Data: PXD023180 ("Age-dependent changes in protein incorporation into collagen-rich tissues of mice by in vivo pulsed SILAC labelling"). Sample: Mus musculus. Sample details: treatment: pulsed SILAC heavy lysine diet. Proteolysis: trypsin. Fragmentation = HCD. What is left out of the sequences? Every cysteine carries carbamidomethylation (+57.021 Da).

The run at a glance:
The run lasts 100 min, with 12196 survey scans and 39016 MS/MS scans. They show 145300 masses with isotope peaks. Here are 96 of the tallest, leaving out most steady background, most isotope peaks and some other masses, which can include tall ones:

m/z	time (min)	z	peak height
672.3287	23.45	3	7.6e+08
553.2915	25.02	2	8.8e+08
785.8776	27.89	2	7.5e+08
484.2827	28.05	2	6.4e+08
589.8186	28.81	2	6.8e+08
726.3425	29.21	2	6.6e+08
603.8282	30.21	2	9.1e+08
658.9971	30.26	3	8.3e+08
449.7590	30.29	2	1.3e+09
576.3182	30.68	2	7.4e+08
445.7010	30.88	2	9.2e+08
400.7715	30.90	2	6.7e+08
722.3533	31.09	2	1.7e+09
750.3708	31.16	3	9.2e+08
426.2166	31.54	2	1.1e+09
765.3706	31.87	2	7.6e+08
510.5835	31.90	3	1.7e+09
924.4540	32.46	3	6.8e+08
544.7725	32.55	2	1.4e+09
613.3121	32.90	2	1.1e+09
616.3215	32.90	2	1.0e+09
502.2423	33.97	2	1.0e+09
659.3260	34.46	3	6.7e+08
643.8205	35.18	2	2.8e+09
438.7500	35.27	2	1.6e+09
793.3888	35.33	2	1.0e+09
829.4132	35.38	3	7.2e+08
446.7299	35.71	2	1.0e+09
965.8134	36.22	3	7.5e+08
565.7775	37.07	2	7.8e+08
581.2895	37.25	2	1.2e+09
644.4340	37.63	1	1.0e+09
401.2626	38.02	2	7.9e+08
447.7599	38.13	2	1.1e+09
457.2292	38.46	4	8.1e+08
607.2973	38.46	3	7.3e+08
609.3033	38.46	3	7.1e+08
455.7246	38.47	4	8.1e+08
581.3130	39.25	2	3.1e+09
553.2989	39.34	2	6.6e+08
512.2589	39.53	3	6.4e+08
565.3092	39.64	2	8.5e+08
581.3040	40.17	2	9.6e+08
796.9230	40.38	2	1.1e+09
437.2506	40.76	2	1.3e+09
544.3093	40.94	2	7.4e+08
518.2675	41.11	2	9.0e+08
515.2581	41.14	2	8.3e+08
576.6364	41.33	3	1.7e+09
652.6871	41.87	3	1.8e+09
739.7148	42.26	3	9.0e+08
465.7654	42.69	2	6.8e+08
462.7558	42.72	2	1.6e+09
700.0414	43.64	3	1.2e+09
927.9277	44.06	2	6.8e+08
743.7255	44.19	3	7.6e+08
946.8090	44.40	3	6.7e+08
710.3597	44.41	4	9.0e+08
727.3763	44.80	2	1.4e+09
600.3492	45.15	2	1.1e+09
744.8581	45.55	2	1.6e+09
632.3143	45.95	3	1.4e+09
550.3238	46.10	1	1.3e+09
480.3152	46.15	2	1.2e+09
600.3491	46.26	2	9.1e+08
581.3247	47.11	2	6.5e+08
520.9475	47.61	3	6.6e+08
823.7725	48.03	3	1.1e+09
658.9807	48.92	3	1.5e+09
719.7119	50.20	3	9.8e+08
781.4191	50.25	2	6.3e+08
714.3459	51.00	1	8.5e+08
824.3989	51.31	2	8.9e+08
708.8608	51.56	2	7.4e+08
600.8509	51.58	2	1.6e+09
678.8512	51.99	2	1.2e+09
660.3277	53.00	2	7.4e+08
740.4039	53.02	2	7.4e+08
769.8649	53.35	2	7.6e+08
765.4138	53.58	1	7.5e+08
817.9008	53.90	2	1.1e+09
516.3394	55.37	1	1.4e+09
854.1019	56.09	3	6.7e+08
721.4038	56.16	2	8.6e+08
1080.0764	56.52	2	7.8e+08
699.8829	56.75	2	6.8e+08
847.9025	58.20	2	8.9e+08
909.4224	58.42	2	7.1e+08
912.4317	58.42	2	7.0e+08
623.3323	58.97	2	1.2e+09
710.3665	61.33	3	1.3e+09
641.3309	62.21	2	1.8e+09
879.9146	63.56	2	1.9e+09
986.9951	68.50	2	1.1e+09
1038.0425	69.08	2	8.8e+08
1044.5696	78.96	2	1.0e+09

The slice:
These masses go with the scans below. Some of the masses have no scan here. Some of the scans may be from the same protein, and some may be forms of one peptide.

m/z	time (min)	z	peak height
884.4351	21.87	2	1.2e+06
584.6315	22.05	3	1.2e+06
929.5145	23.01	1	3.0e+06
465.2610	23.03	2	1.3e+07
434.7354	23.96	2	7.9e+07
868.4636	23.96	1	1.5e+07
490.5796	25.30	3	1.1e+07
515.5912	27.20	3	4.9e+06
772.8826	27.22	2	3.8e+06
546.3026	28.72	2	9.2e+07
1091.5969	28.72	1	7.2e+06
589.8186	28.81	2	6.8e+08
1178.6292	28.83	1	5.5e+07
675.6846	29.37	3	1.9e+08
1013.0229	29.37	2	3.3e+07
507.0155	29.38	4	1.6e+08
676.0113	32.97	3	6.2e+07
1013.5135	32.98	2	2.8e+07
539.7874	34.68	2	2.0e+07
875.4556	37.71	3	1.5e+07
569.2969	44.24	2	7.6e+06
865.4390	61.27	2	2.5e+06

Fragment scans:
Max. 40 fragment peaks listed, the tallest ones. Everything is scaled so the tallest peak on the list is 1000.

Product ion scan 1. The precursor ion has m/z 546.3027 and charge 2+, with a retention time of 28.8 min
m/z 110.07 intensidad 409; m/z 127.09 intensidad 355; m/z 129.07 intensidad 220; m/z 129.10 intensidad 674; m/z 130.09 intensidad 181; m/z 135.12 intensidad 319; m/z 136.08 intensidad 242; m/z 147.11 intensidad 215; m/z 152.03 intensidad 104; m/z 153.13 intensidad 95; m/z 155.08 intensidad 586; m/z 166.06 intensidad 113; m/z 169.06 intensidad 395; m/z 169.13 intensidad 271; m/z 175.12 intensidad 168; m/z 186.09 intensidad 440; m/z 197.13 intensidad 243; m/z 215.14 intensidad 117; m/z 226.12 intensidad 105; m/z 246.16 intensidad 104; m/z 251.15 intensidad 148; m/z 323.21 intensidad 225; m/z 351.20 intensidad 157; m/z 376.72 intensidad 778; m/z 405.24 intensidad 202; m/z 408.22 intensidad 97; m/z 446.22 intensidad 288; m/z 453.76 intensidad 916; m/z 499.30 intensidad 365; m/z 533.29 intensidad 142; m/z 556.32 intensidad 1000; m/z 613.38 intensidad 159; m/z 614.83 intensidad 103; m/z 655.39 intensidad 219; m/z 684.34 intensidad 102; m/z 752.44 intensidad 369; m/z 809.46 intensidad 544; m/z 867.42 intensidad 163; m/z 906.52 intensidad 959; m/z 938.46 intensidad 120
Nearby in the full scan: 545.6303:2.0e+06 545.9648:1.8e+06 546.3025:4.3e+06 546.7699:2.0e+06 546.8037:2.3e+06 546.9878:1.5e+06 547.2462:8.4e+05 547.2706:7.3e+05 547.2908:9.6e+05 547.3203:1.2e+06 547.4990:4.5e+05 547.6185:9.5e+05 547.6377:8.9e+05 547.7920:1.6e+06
Fragment annotation: 175.12 = y1 +R, 499.30 = y5, 556.32 = y6 +G, 655.39 = y7 +V, 752.44 = y8 +P, 376.72 = y8++, 809.46 = y9 +G, 405.24 = y9++, 906.52 = y10 +P, 453.76 = y10++, 186.09 = b2 +GQ, 169.06 = b2-NH3, 127.09 = PG-CO internal, 129.07 = AG internal, 155.08 = PG internal, 169.13 = PV-CO internal, 197.13 = PV internal, 226.12 = QP internal, 351.20 = PGPV internal, 408.22 = PGPVG internal
Match: GQPGPVGPAGVR
ID confidence: secure
Protein: Collagen alpha-2(I) chain (Col1a2, Q01149)

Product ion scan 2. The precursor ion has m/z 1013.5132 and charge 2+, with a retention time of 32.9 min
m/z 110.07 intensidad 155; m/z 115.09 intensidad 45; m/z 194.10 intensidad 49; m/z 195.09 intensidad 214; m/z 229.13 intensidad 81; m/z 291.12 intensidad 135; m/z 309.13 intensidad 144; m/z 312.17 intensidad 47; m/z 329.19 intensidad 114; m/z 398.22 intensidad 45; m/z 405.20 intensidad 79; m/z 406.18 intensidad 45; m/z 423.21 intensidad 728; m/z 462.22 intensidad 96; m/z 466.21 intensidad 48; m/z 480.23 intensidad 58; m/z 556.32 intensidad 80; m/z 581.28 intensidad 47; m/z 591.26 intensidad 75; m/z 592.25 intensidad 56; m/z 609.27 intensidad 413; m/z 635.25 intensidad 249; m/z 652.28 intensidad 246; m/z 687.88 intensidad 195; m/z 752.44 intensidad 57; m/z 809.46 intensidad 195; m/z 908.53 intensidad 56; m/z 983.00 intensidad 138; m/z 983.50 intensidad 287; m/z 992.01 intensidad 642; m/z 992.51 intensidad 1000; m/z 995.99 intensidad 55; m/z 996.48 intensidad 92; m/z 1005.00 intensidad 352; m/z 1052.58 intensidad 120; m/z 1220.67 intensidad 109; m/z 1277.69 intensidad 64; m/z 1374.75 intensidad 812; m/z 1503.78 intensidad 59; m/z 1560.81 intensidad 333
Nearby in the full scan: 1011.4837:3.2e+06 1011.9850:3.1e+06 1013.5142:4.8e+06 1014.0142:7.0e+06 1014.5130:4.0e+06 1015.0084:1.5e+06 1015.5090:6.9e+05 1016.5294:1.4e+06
Fragment annotation: 329.19 = y3 +GPR, 556.32 = y6 +GAV, 752.44 = y8 +PV, 809.46 = y9 +G, 908.53 = y10 +V, 1052.58 = y12 +GS, 1220.67 = y14 +PA, 1277.69 = y15 +G, 1374.75 = y16 +P, 687.88 = y16++, 1503.78 = y17 +E, 1560.81 = y18 +G, 195.09 = b2 +HG, 309.13 = b3 +N, 466.21 = b4 +R(cit), 652.28 = b6 +GE, 312.17 = y3-NH3, 291.12 = b3-H2O, 635.25 = b6-NH3, 1005.00 = p-NH3++, 110.07 = Imm-H
Match: HGNR(cit)GEPGPAGSVGPVGAVGPR
ID confidence: probable
Protein: Collagen alpha-2(I) chain (Col1a2, Q01149)

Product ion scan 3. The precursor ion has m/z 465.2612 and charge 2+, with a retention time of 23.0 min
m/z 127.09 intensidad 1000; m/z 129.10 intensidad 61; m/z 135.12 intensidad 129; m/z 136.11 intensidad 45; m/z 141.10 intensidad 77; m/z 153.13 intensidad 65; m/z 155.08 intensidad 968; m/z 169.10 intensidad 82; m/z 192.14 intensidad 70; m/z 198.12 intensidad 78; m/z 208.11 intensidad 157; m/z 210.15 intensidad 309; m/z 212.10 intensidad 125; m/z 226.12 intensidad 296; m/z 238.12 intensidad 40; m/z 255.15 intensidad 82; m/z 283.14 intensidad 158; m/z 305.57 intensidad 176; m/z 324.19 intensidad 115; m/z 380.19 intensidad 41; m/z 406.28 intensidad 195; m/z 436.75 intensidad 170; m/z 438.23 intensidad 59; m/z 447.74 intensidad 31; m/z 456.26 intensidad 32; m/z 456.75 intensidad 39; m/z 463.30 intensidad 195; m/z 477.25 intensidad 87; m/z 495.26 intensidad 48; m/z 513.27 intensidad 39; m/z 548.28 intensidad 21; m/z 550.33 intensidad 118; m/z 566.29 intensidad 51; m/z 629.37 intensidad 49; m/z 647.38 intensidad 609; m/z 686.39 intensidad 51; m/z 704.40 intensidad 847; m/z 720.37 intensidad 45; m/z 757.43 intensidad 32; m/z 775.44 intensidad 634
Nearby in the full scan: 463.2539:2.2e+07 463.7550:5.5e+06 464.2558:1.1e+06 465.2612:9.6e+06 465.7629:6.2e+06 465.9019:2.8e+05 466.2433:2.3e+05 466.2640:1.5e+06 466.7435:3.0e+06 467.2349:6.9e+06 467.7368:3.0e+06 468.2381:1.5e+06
Fragment annotation: 153.13 = y1 +K(+6), 210.15 = y2 +G, 406.28 = y4 +PV, 463.30 = y5 +G, 550.33 = y6 +S, 647.38 = y7 +P, 324.19 = y7++, 704.40 = y8 +G, 775.44 = y9 +A, 436.75 = y10++ +P, 155.08 = b2 +GP, 226.12 = b3 +A, 283.14 = b4 +G, 380.19 = b5 +P, 720.37 = b9, 135.12 = y1-H2O, 136.11 = y1-NH3, 192.14 = y2-H2O, 629.37 = y7-H2O, 686.39 = y8-H2O, 757.43 = y9-H2O, 208.11 = b3-H2O, 127.09 = a2, 198.12 = a3, 255.15 = a4, 456.26 = p-H2O++, 456.75 = p-NH3++, 141.10 = PA-CO internal, 169.10 = PA internal, 438.23 = PSGPV internal, 495.26 = PSGPVG internal
Match: GPAGPSGPVGK(+6)
ID confidence: secure
Protein: Collagen alpha-2(I) chain (Col1a2, Q01149)

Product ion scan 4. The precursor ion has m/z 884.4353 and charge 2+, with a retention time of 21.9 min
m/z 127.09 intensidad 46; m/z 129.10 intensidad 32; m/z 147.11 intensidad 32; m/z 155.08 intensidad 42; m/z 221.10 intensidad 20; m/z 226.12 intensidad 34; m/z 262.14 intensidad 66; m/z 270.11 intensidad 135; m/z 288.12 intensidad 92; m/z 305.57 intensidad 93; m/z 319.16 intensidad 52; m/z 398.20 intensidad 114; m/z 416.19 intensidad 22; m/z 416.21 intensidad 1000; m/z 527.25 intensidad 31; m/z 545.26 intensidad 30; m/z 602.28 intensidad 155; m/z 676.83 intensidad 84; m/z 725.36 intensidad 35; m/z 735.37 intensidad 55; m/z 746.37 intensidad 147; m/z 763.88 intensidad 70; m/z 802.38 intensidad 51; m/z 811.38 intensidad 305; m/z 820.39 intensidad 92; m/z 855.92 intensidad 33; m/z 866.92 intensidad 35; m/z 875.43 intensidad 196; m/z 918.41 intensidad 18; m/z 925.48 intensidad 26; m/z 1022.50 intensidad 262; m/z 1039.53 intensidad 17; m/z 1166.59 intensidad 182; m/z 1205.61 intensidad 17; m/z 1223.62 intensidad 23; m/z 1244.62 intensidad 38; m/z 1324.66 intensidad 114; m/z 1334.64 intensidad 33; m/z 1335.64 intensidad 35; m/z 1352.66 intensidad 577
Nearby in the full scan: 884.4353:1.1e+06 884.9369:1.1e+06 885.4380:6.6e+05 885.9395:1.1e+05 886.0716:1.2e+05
Fragment annotation: no assignments
Match: no confident match

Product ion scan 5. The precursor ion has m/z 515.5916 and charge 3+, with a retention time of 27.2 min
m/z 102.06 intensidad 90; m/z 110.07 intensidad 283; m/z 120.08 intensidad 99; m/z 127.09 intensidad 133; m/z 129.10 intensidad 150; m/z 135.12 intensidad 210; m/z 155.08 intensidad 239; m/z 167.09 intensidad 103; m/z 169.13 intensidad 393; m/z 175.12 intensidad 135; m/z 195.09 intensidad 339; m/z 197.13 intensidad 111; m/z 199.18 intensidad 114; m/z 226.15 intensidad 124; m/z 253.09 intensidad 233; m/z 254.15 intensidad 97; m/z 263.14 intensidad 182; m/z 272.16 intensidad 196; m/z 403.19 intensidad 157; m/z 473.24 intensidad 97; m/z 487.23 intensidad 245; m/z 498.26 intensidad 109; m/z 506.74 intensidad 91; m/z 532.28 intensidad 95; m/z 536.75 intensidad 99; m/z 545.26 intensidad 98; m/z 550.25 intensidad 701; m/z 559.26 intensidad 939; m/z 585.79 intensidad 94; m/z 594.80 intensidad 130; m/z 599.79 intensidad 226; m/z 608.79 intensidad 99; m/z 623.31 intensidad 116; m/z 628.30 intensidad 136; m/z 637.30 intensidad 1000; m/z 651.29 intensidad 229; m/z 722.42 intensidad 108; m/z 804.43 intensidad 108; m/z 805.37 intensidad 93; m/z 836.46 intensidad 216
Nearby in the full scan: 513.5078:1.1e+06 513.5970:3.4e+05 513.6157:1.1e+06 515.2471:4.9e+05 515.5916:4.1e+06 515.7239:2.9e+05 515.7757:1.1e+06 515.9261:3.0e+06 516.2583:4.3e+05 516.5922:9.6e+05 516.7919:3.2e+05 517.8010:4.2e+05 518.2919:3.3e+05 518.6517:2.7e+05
Fragment annotation: 272.16 = y3 +PVG, 195.09 = b2 +HG, 651.29 = b6, 805.37 = b8 +PG, 403.19 = b8++, 487.23 = b10++ +PA, 559.26 = b12++ +GS, 608.79 = b13++ +V, 637.30 = b14++ +G, 254.15 = y3-H2O, 506.74 = b11-H2O++, 550.25 = b12-H2O++, 599.79 = b13-H2O++, 628.30 = b14-H2O++, 167.09 = a2, 127.09 = PG-CO internal, 155.08 = PG internal, 169.13 = PV-CO internal, 197.13 = PV internal, 102.06 = Imm-E, 110.07 = Imm-H
Match: HGNRGEPGPAGSVGPVG
ID confidence: probable
Protein: Collagen alpha-2(I) chain (Col1a2, Q01149)

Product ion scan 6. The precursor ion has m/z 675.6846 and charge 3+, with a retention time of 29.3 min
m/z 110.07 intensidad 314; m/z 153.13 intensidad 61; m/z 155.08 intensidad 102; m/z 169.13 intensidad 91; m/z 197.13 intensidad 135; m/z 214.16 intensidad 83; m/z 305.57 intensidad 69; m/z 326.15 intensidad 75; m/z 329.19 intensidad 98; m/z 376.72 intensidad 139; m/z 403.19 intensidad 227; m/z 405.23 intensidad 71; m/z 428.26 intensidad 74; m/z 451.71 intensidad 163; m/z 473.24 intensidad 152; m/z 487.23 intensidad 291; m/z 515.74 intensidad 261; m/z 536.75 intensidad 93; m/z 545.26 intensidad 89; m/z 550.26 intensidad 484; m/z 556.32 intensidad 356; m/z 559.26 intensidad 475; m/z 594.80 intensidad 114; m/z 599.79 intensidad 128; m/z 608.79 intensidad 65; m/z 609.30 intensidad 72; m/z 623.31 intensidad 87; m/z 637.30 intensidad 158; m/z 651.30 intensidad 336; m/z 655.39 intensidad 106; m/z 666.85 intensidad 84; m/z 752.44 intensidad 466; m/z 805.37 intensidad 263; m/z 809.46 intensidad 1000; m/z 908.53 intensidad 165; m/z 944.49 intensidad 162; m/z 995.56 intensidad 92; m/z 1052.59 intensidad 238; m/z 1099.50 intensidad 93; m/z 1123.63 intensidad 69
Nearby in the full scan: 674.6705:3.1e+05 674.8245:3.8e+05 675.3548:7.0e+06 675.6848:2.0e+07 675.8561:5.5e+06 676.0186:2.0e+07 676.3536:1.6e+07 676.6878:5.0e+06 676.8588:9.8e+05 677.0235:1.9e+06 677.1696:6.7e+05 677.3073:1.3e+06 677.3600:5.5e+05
Against scan 2, the neutral mass is about 0.98 Da lighter. The peaks in common include that scan's y3, y6, y8, y9, y10 and y12. Shifted by that mass: that scan's b6 to 651.30.
Fragment annotation: 329.19 = y3 +GPR, 428.26 = y4 +V, 556.32 = y6 +GA, 655.39 = y7 +V, 752.44 = y8 +P, 376.72 = y8++, 809.46 = y9 +G, 405.23 = y9++, 908.53 = y10 +V, 995.56 = y11 +S, 1052.59 = y12 +G, 1123.63 = y13 +A, 944.49 = y21++, 651.30 = b6, 326.15 = b6++, 805.37 = b8 +PG, 403.19 = b8++, 451.71 = b9++ +P, 487.23 = b10++ +A, 515.74 = b11++ +G, 559.26 = b12++ +S, 608.79 = b13++ +V, 637.30 = b14++ +G, 1099.50 = b12-H2O, 550.26 = b12-H2O++, 599.79 = b13-H2O++, 155.08 = PG internal, 169.13 = PV-CO internal, 197.13 = PV internal, 110.07 = Imm-H, 609.30 = b13++ isotope
Match: HGNRGEPGPAGSVGPVGAVGPR
ID confidence: secure
Protein: Collagen alpha-2(I) chain (Col1a2, Q01149)

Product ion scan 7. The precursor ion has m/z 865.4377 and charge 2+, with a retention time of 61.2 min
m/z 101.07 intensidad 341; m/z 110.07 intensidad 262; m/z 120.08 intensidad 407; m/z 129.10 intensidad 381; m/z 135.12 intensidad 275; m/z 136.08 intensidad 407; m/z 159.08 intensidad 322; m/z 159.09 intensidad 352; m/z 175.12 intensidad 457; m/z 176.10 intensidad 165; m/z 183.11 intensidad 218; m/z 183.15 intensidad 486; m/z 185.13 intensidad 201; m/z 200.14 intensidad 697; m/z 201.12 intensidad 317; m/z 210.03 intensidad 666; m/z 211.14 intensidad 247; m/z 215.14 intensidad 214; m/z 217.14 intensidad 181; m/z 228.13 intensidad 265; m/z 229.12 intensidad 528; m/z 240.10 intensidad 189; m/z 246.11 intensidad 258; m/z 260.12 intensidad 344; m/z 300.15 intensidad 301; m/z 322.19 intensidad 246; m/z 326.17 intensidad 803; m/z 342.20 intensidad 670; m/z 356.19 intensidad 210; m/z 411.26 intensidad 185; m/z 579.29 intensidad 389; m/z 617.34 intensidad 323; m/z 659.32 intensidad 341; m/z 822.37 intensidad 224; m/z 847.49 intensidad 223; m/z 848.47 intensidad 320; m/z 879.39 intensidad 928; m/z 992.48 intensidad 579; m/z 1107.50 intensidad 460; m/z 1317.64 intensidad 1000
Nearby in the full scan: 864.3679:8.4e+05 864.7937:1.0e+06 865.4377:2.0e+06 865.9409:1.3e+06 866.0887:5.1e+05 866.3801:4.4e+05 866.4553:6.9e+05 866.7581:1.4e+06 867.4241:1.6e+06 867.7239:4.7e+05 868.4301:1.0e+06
Fragment annotation: 175.12 = y1 +R, 322.19 = y2 +F, 579.29 = y4 +QE, 822.37 = y7 +GAD, 879.39 = y8 +G, 992.48 = y9 +I, 1107.50 = y10 +D, 1317.64 = y12 +PL, 659.32 = y12++, 229.12 = b2 +LD, 342.20 = b3 +I, 201.12 = a2, 183.15 = PL-CO internal, 185.13 = IA internal, 211.14 = PL internal, 228.13 = IGG internal, 300.15 = DIA internal, 326.17 = PLD internal, 101.07 = Imm-Q, 120.08 = Imm-F
Match: LDIAPLDIGGADQEFR
ID confidence: secure
Protein: Collagen alpha-2(I) chain (Col1a2, Q01149)

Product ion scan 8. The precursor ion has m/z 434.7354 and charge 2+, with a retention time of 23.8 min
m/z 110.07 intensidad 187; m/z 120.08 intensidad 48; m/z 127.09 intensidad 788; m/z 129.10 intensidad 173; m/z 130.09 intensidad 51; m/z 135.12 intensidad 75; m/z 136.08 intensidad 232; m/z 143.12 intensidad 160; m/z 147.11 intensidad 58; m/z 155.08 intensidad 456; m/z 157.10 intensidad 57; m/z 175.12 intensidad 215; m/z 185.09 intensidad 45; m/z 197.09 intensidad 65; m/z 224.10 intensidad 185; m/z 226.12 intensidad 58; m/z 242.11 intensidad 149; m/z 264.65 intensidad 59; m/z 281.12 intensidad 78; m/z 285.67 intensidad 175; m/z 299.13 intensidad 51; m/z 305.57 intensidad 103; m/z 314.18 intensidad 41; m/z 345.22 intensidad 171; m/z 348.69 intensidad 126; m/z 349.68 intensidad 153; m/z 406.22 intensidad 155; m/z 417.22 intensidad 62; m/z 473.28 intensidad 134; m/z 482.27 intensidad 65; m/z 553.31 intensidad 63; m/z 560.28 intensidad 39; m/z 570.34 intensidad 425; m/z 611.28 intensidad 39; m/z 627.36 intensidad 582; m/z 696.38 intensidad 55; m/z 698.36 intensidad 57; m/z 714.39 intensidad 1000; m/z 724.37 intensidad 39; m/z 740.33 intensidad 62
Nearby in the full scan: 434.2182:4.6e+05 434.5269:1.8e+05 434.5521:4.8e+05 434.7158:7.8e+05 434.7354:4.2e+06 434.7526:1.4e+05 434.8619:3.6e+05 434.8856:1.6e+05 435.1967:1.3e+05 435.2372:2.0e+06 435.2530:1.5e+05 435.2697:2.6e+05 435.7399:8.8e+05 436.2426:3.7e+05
Fragment annotation: 175.12 = y1 +R, 345.22 = y3 +GI, 473.28 = y4 +Q, 570.34 = y5 +P, 285.67 = y5++, 627.36 = y6 +G, 314.18 = y6++, 714.39 = y7 +S, 406.22 = y8++ +P, 155.08 = b2 +GP, 242.11 = b3 +S, 299.13 = b4 +G, 553.31 = y5-NH3, 696.38 = y7-H2O, 348.69 = y7-H2O++, 224.10 = b3-H2O, 281.12 = b4-H2O, 127.09 = a2, 157.10 = PS-CO internal, 185.09 = PS internal, 226.12 = PQ internal
Match: GPSGPQGIR
ID confidence: secure
Protein: Collagen alpha-2(I) chain (Col1a2, Q01149)

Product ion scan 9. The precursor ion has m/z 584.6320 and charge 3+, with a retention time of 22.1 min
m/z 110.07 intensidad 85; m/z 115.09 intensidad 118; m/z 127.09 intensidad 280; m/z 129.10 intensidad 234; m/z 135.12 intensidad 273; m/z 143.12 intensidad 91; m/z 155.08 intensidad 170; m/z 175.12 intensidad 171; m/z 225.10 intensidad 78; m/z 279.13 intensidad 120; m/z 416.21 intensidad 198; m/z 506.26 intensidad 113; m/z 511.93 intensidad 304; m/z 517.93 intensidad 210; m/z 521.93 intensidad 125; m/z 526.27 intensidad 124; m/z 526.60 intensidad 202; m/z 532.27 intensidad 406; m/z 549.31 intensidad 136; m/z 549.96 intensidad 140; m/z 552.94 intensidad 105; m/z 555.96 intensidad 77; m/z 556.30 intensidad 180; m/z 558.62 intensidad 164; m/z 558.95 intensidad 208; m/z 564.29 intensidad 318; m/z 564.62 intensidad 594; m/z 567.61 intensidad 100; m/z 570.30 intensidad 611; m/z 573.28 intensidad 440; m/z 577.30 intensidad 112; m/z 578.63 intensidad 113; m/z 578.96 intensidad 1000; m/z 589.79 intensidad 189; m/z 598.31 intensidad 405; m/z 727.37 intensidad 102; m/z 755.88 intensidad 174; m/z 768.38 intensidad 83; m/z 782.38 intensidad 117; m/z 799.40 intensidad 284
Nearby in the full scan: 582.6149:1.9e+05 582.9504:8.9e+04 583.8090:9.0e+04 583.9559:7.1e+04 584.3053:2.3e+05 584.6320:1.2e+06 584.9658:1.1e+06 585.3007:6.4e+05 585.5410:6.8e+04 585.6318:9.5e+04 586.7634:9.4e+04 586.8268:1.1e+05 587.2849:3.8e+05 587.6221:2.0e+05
Against scan 8, the neutral mass is about 883.42 Da heavier. The peaks in common include that scan's b2. Moved by the same mass, divided by the ion's charge: that scan's y5++ to 727.37 (y14++ here), y6++ to 755.88 (y15++ here).
Fragment annotation: 416.21 = y4, 727.37 = y14++, 755.88 = y15++ +G, 799.40 = y16++ +S, 155.08 = b2 +GP, 129.10 = y1-H2O, 577.30 = y11-H2O++, 127.09 = a2, 578.63 = p-H2O+++, 578.96 = p-NH3+++
Match: GPSGPQGIRGDKGEPGDK
ID confidence: uncertain
Protein: Collagen alpha-2(I) chain (Col1a2, Q01149), if the peptide is right

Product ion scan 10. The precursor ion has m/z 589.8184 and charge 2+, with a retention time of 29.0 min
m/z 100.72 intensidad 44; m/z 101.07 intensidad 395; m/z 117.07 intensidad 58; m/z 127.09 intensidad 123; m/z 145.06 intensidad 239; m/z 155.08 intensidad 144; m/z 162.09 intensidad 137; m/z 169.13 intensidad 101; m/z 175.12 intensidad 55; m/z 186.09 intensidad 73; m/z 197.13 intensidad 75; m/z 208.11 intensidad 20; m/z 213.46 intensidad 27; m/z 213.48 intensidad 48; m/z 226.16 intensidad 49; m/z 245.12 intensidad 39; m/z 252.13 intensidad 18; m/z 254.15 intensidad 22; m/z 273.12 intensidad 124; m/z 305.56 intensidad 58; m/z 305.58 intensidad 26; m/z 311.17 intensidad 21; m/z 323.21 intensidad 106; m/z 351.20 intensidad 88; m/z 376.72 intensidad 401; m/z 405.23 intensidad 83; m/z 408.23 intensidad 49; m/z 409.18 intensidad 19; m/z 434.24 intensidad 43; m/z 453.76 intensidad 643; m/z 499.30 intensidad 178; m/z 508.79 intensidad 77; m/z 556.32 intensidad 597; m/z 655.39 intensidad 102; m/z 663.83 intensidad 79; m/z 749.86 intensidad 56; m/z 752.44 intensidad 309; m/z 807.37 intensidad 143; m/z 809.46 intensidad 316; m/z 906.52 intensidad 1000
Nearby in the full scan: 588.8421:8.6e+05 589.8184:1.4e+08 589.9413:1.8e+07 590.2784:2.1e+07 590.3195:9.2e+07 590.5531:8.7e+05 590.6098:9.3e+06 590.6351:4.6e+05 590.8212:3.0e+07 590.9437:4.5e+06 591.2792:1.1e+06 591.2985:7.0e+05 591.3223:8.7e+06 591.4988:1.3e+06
Relative to scan 1, the neutral mass is about 87.03 Da heavier. Recurring here: scan 1's y6, y7, y8, y8++, y9, y9++, y10 and y10++. Shifted by that mass: that scan's b2 to 273.12 (b3 here).
Fragment annotation: 175.12 = y1 +R, 499.30 = y5, 556.32 = y6 +G, 655.39 = y7 +V, 752.44 = y8 +P, 376.72 = y8++, 809.46 = y9 +G, 405.23 = y9++, 906.52 = y10 +P, 453.76 = y10++, 145.06 = b2 +SG, 273.12 = b3 +Q, 409.18 = b5-H2O, 117.07 = a2, 245.12 = a3, 127.09 = PG-CO internal, 155.08 = PG internal, 169.13 = PV-CO internal, 186.09 = GQ internal, 197.13 = PV internal, 252.13 = PGP internal, 254.15 = GPV internal, 311.17 = GPVG internal, 351.20 = PGPV internal, 408.23 = PGPVG internal, 101.07 = Imm-Q
Match: SGQPGPVGPAGVR
ID confidence: secure
Protein: Collagen alpha-2(I) chain (Col1a2, Q01149)

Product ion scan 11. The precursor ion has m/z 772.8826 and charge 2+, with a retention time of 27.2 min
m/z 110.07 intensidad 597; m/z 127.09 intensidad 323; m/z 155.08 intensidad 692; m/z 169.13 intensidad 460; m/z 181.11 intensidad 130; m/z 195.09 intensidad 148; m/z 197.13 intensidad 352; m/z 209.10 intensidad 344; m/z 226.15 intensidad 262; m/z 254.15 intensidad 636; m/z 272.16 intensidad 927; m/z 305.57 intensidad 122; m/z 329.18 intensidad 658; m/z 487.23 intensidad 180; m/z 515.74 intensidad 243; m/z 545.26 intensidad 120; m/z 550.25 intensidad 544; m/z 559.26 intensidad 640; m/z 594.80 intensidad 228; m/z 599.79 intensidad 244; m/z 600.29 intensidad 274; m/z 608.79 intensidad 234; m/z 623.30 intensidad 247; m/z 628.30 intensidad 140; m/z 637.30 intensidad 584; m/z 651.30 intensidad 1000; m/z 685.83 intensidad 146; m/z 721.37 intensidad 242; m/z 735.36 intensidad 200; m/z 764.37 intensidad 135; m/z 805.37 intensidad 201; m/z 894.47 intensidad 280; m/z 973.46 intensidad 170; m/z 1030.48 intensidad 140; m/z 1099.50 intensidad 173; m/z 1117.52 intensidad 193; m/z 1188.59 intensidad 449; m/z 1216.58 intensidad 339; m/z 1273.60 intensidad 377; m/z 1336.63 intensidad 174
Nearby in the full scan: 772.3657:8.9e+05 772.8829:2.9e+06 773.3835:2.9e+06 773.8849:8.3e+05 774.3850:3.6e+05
The same neutral mass as scan 5, in a different charge state and at about the same time. Recurring here: scan 5's b2, b6, b8, b10++, b12++, b13++, b14++ and y3.
Fragment annotation: 272.16 = y3 +PVG, 329.18 = y4 +G, 894.47 = y11, 195.09 = b2 +HG, 651.30 = b6, 805.37 = b8 +PG, 973.46 = b10 +PA, 487.23 = b10++, 1030.48 = b11 +G, 515.74 = b11++, 1117.52 = b12 +S, 559.26 = b12++, 1216.58 = b13 +V, 608.79 = b13++, 1273.60 = b14 +G, 637.30 = b14++, 685.83 = b15++ +P, 735.36 = b16++ +V, 254.15 = y3-H2O, 1099.50 = b12-H2O, 550.25 = b12-H2O++, 599.79 = b13-H2O++, 628.30 = b14-H2O++, 623.30 = a6, 1188.59 = a13, 764.37 = p-NH3++, 127.09 = PG-CO internal, 155.08 = PG internal, 169.13 = PV-CO internal, 197.13 = PV internal, 110.07 = Imm-H, 600.29 = b13-H2O++ isotope
Match: HGNRGEPGPAGSVGPVG
ID confidence: secure
Protein: Collagen alpha-2(I) chain (Col1a2, Q01149)

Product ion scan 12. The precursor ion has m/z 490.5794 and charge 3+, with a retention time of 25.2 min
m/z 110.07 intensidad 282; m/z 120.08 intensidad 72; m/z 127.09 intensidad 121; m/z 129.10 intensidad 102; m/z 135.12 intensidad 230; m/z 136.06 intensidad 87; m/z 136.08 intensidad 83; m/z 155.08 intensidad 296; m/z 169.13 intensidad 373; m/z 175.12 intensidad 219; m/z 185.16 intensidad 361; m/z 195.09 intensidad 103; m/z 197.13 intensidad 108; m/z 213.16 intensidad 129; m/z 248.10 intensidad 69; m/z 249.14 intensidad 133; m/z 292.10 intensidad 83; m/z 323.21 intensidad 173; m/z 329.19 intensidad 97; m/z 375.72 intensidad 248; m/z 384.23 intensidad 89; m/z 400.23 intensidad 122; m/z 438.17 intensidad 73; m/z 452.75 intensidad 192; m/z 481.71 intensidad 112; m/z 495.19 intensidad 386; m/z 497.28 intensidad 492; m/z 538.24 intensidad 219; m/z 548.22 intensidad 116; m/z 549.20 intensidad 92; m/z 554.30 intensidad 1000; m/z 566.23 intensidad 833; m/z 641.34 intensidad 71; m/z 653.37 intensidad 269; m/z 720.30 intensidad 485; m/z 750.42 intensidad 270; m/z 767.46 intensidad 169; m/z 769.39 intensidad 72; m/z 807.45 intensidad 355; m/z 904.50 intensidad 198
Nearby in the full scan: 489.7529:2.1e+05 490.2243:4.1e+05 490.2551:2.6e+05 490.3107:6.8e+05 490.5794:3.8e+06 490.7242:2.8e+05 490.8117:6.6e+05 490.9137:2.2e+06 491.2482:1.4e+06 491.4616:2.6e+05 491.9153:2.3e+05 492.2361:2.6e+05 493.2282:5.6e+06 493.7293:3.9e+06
Fragment annotation: 175.12 = y1 +R, 329.19 = y3 +GP, 400.23 = y4 +A, 497.28 = y5 +P, 249.14 = y5++, 554.30 = y6 +G, 653.37 = y7 +V, 750.42 = y8 +P, 375.72 = y8++, 807.45 = y9 +G, 904.50 = y10 +P, 452.75 = y10++, 195.09 = b2 +HG, 438.17 = b4 +DQ, 495.19 = b5 +G, 248.10 = b5++, 566.23 = b6 +A, 720.30 = b8 +PG, 292.10 = b3-H2O, 548.22 = b6-H2O, 549.20 = b6-NH3, 538.24 = a6, 127.09 = PG-CO internal, 155.08 = PG internal, 169.13 = PV-CO internal, 197.13 = PV internal, 110.07 = Imm-H
Match: HGDQGAPGPVGPAGPR
ID confidence: secure
Protein: Collagen alpha-2(I) chain (Col1a2, Q01149)

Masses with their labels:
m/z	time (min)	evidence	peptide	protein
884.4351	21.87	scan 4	unassigned	-
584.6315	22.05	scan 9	GPSGPQGIRGDKGEPGDK (uncertain)	Col1a2, if the peptide is right
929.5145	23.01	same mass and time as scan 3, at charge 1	GPAGPSGPVGK(+6)	Col1a2
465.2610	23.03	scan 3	GPAGPSGPVGK(+6)	Col1a2
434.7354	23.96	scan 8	GPSGPQGIR	Col1a2
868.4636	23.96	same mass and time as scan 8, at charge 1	GPSGPQGIR	Col1a2
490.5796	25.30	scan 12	HGDQGAPGPVGPAGPR	Col1a2
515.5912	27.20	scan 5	HGNRGEPGPAGSVGPVG	Col1a2
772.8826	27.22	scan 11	HGNRGEPGPAGSVGPVG	Col1a2
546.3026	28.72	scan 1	GQPGPVGPAGVR	Col1a2
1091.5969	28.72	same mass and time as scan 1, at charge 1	GQPGPVGPAGVR	Col1a2
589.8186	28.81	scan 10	SGQPGPVGPAGVR	Col1a2
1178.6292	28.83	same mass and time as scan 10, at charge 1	SGQPGPVGPAGVR	Col1a2
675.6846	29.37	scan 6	HGNRGEPGPAGSVGPVGAVGPR	Col1a2
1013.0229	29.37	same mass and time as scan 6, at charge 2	HGNRGEPGPAGSVGPVGAVGPR	Col1a2
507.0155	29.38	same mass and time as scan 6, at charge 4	HGNRGEPGPAGSVGPVGAVGPR	Col1a2
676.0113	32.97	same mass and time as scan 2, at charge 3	HGNR(cit)GEPGPAGSVGPVGAVGPR	Col1a2
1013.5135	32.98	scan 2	HGNR(cit)GEPGPAGSVGPVGAVGPR	Col1a2
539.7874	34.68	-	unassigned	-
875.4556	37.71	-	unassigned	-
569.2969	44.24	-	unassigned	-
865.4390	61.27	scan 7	LDIAPLDIGGADQEFR	Col1a2

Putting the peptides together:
- Scans 1, 2, 3, 5, 6, 7, 8, 10, 11 and 12: 8 peptides of Collagen alpha-2(I) chain (Col1a2, Q01149). These scans cover residues 981-1011, 1044-1070, 1074-1086 and 1348-1363 of its 1372 residues. Scan 9 may belong here too.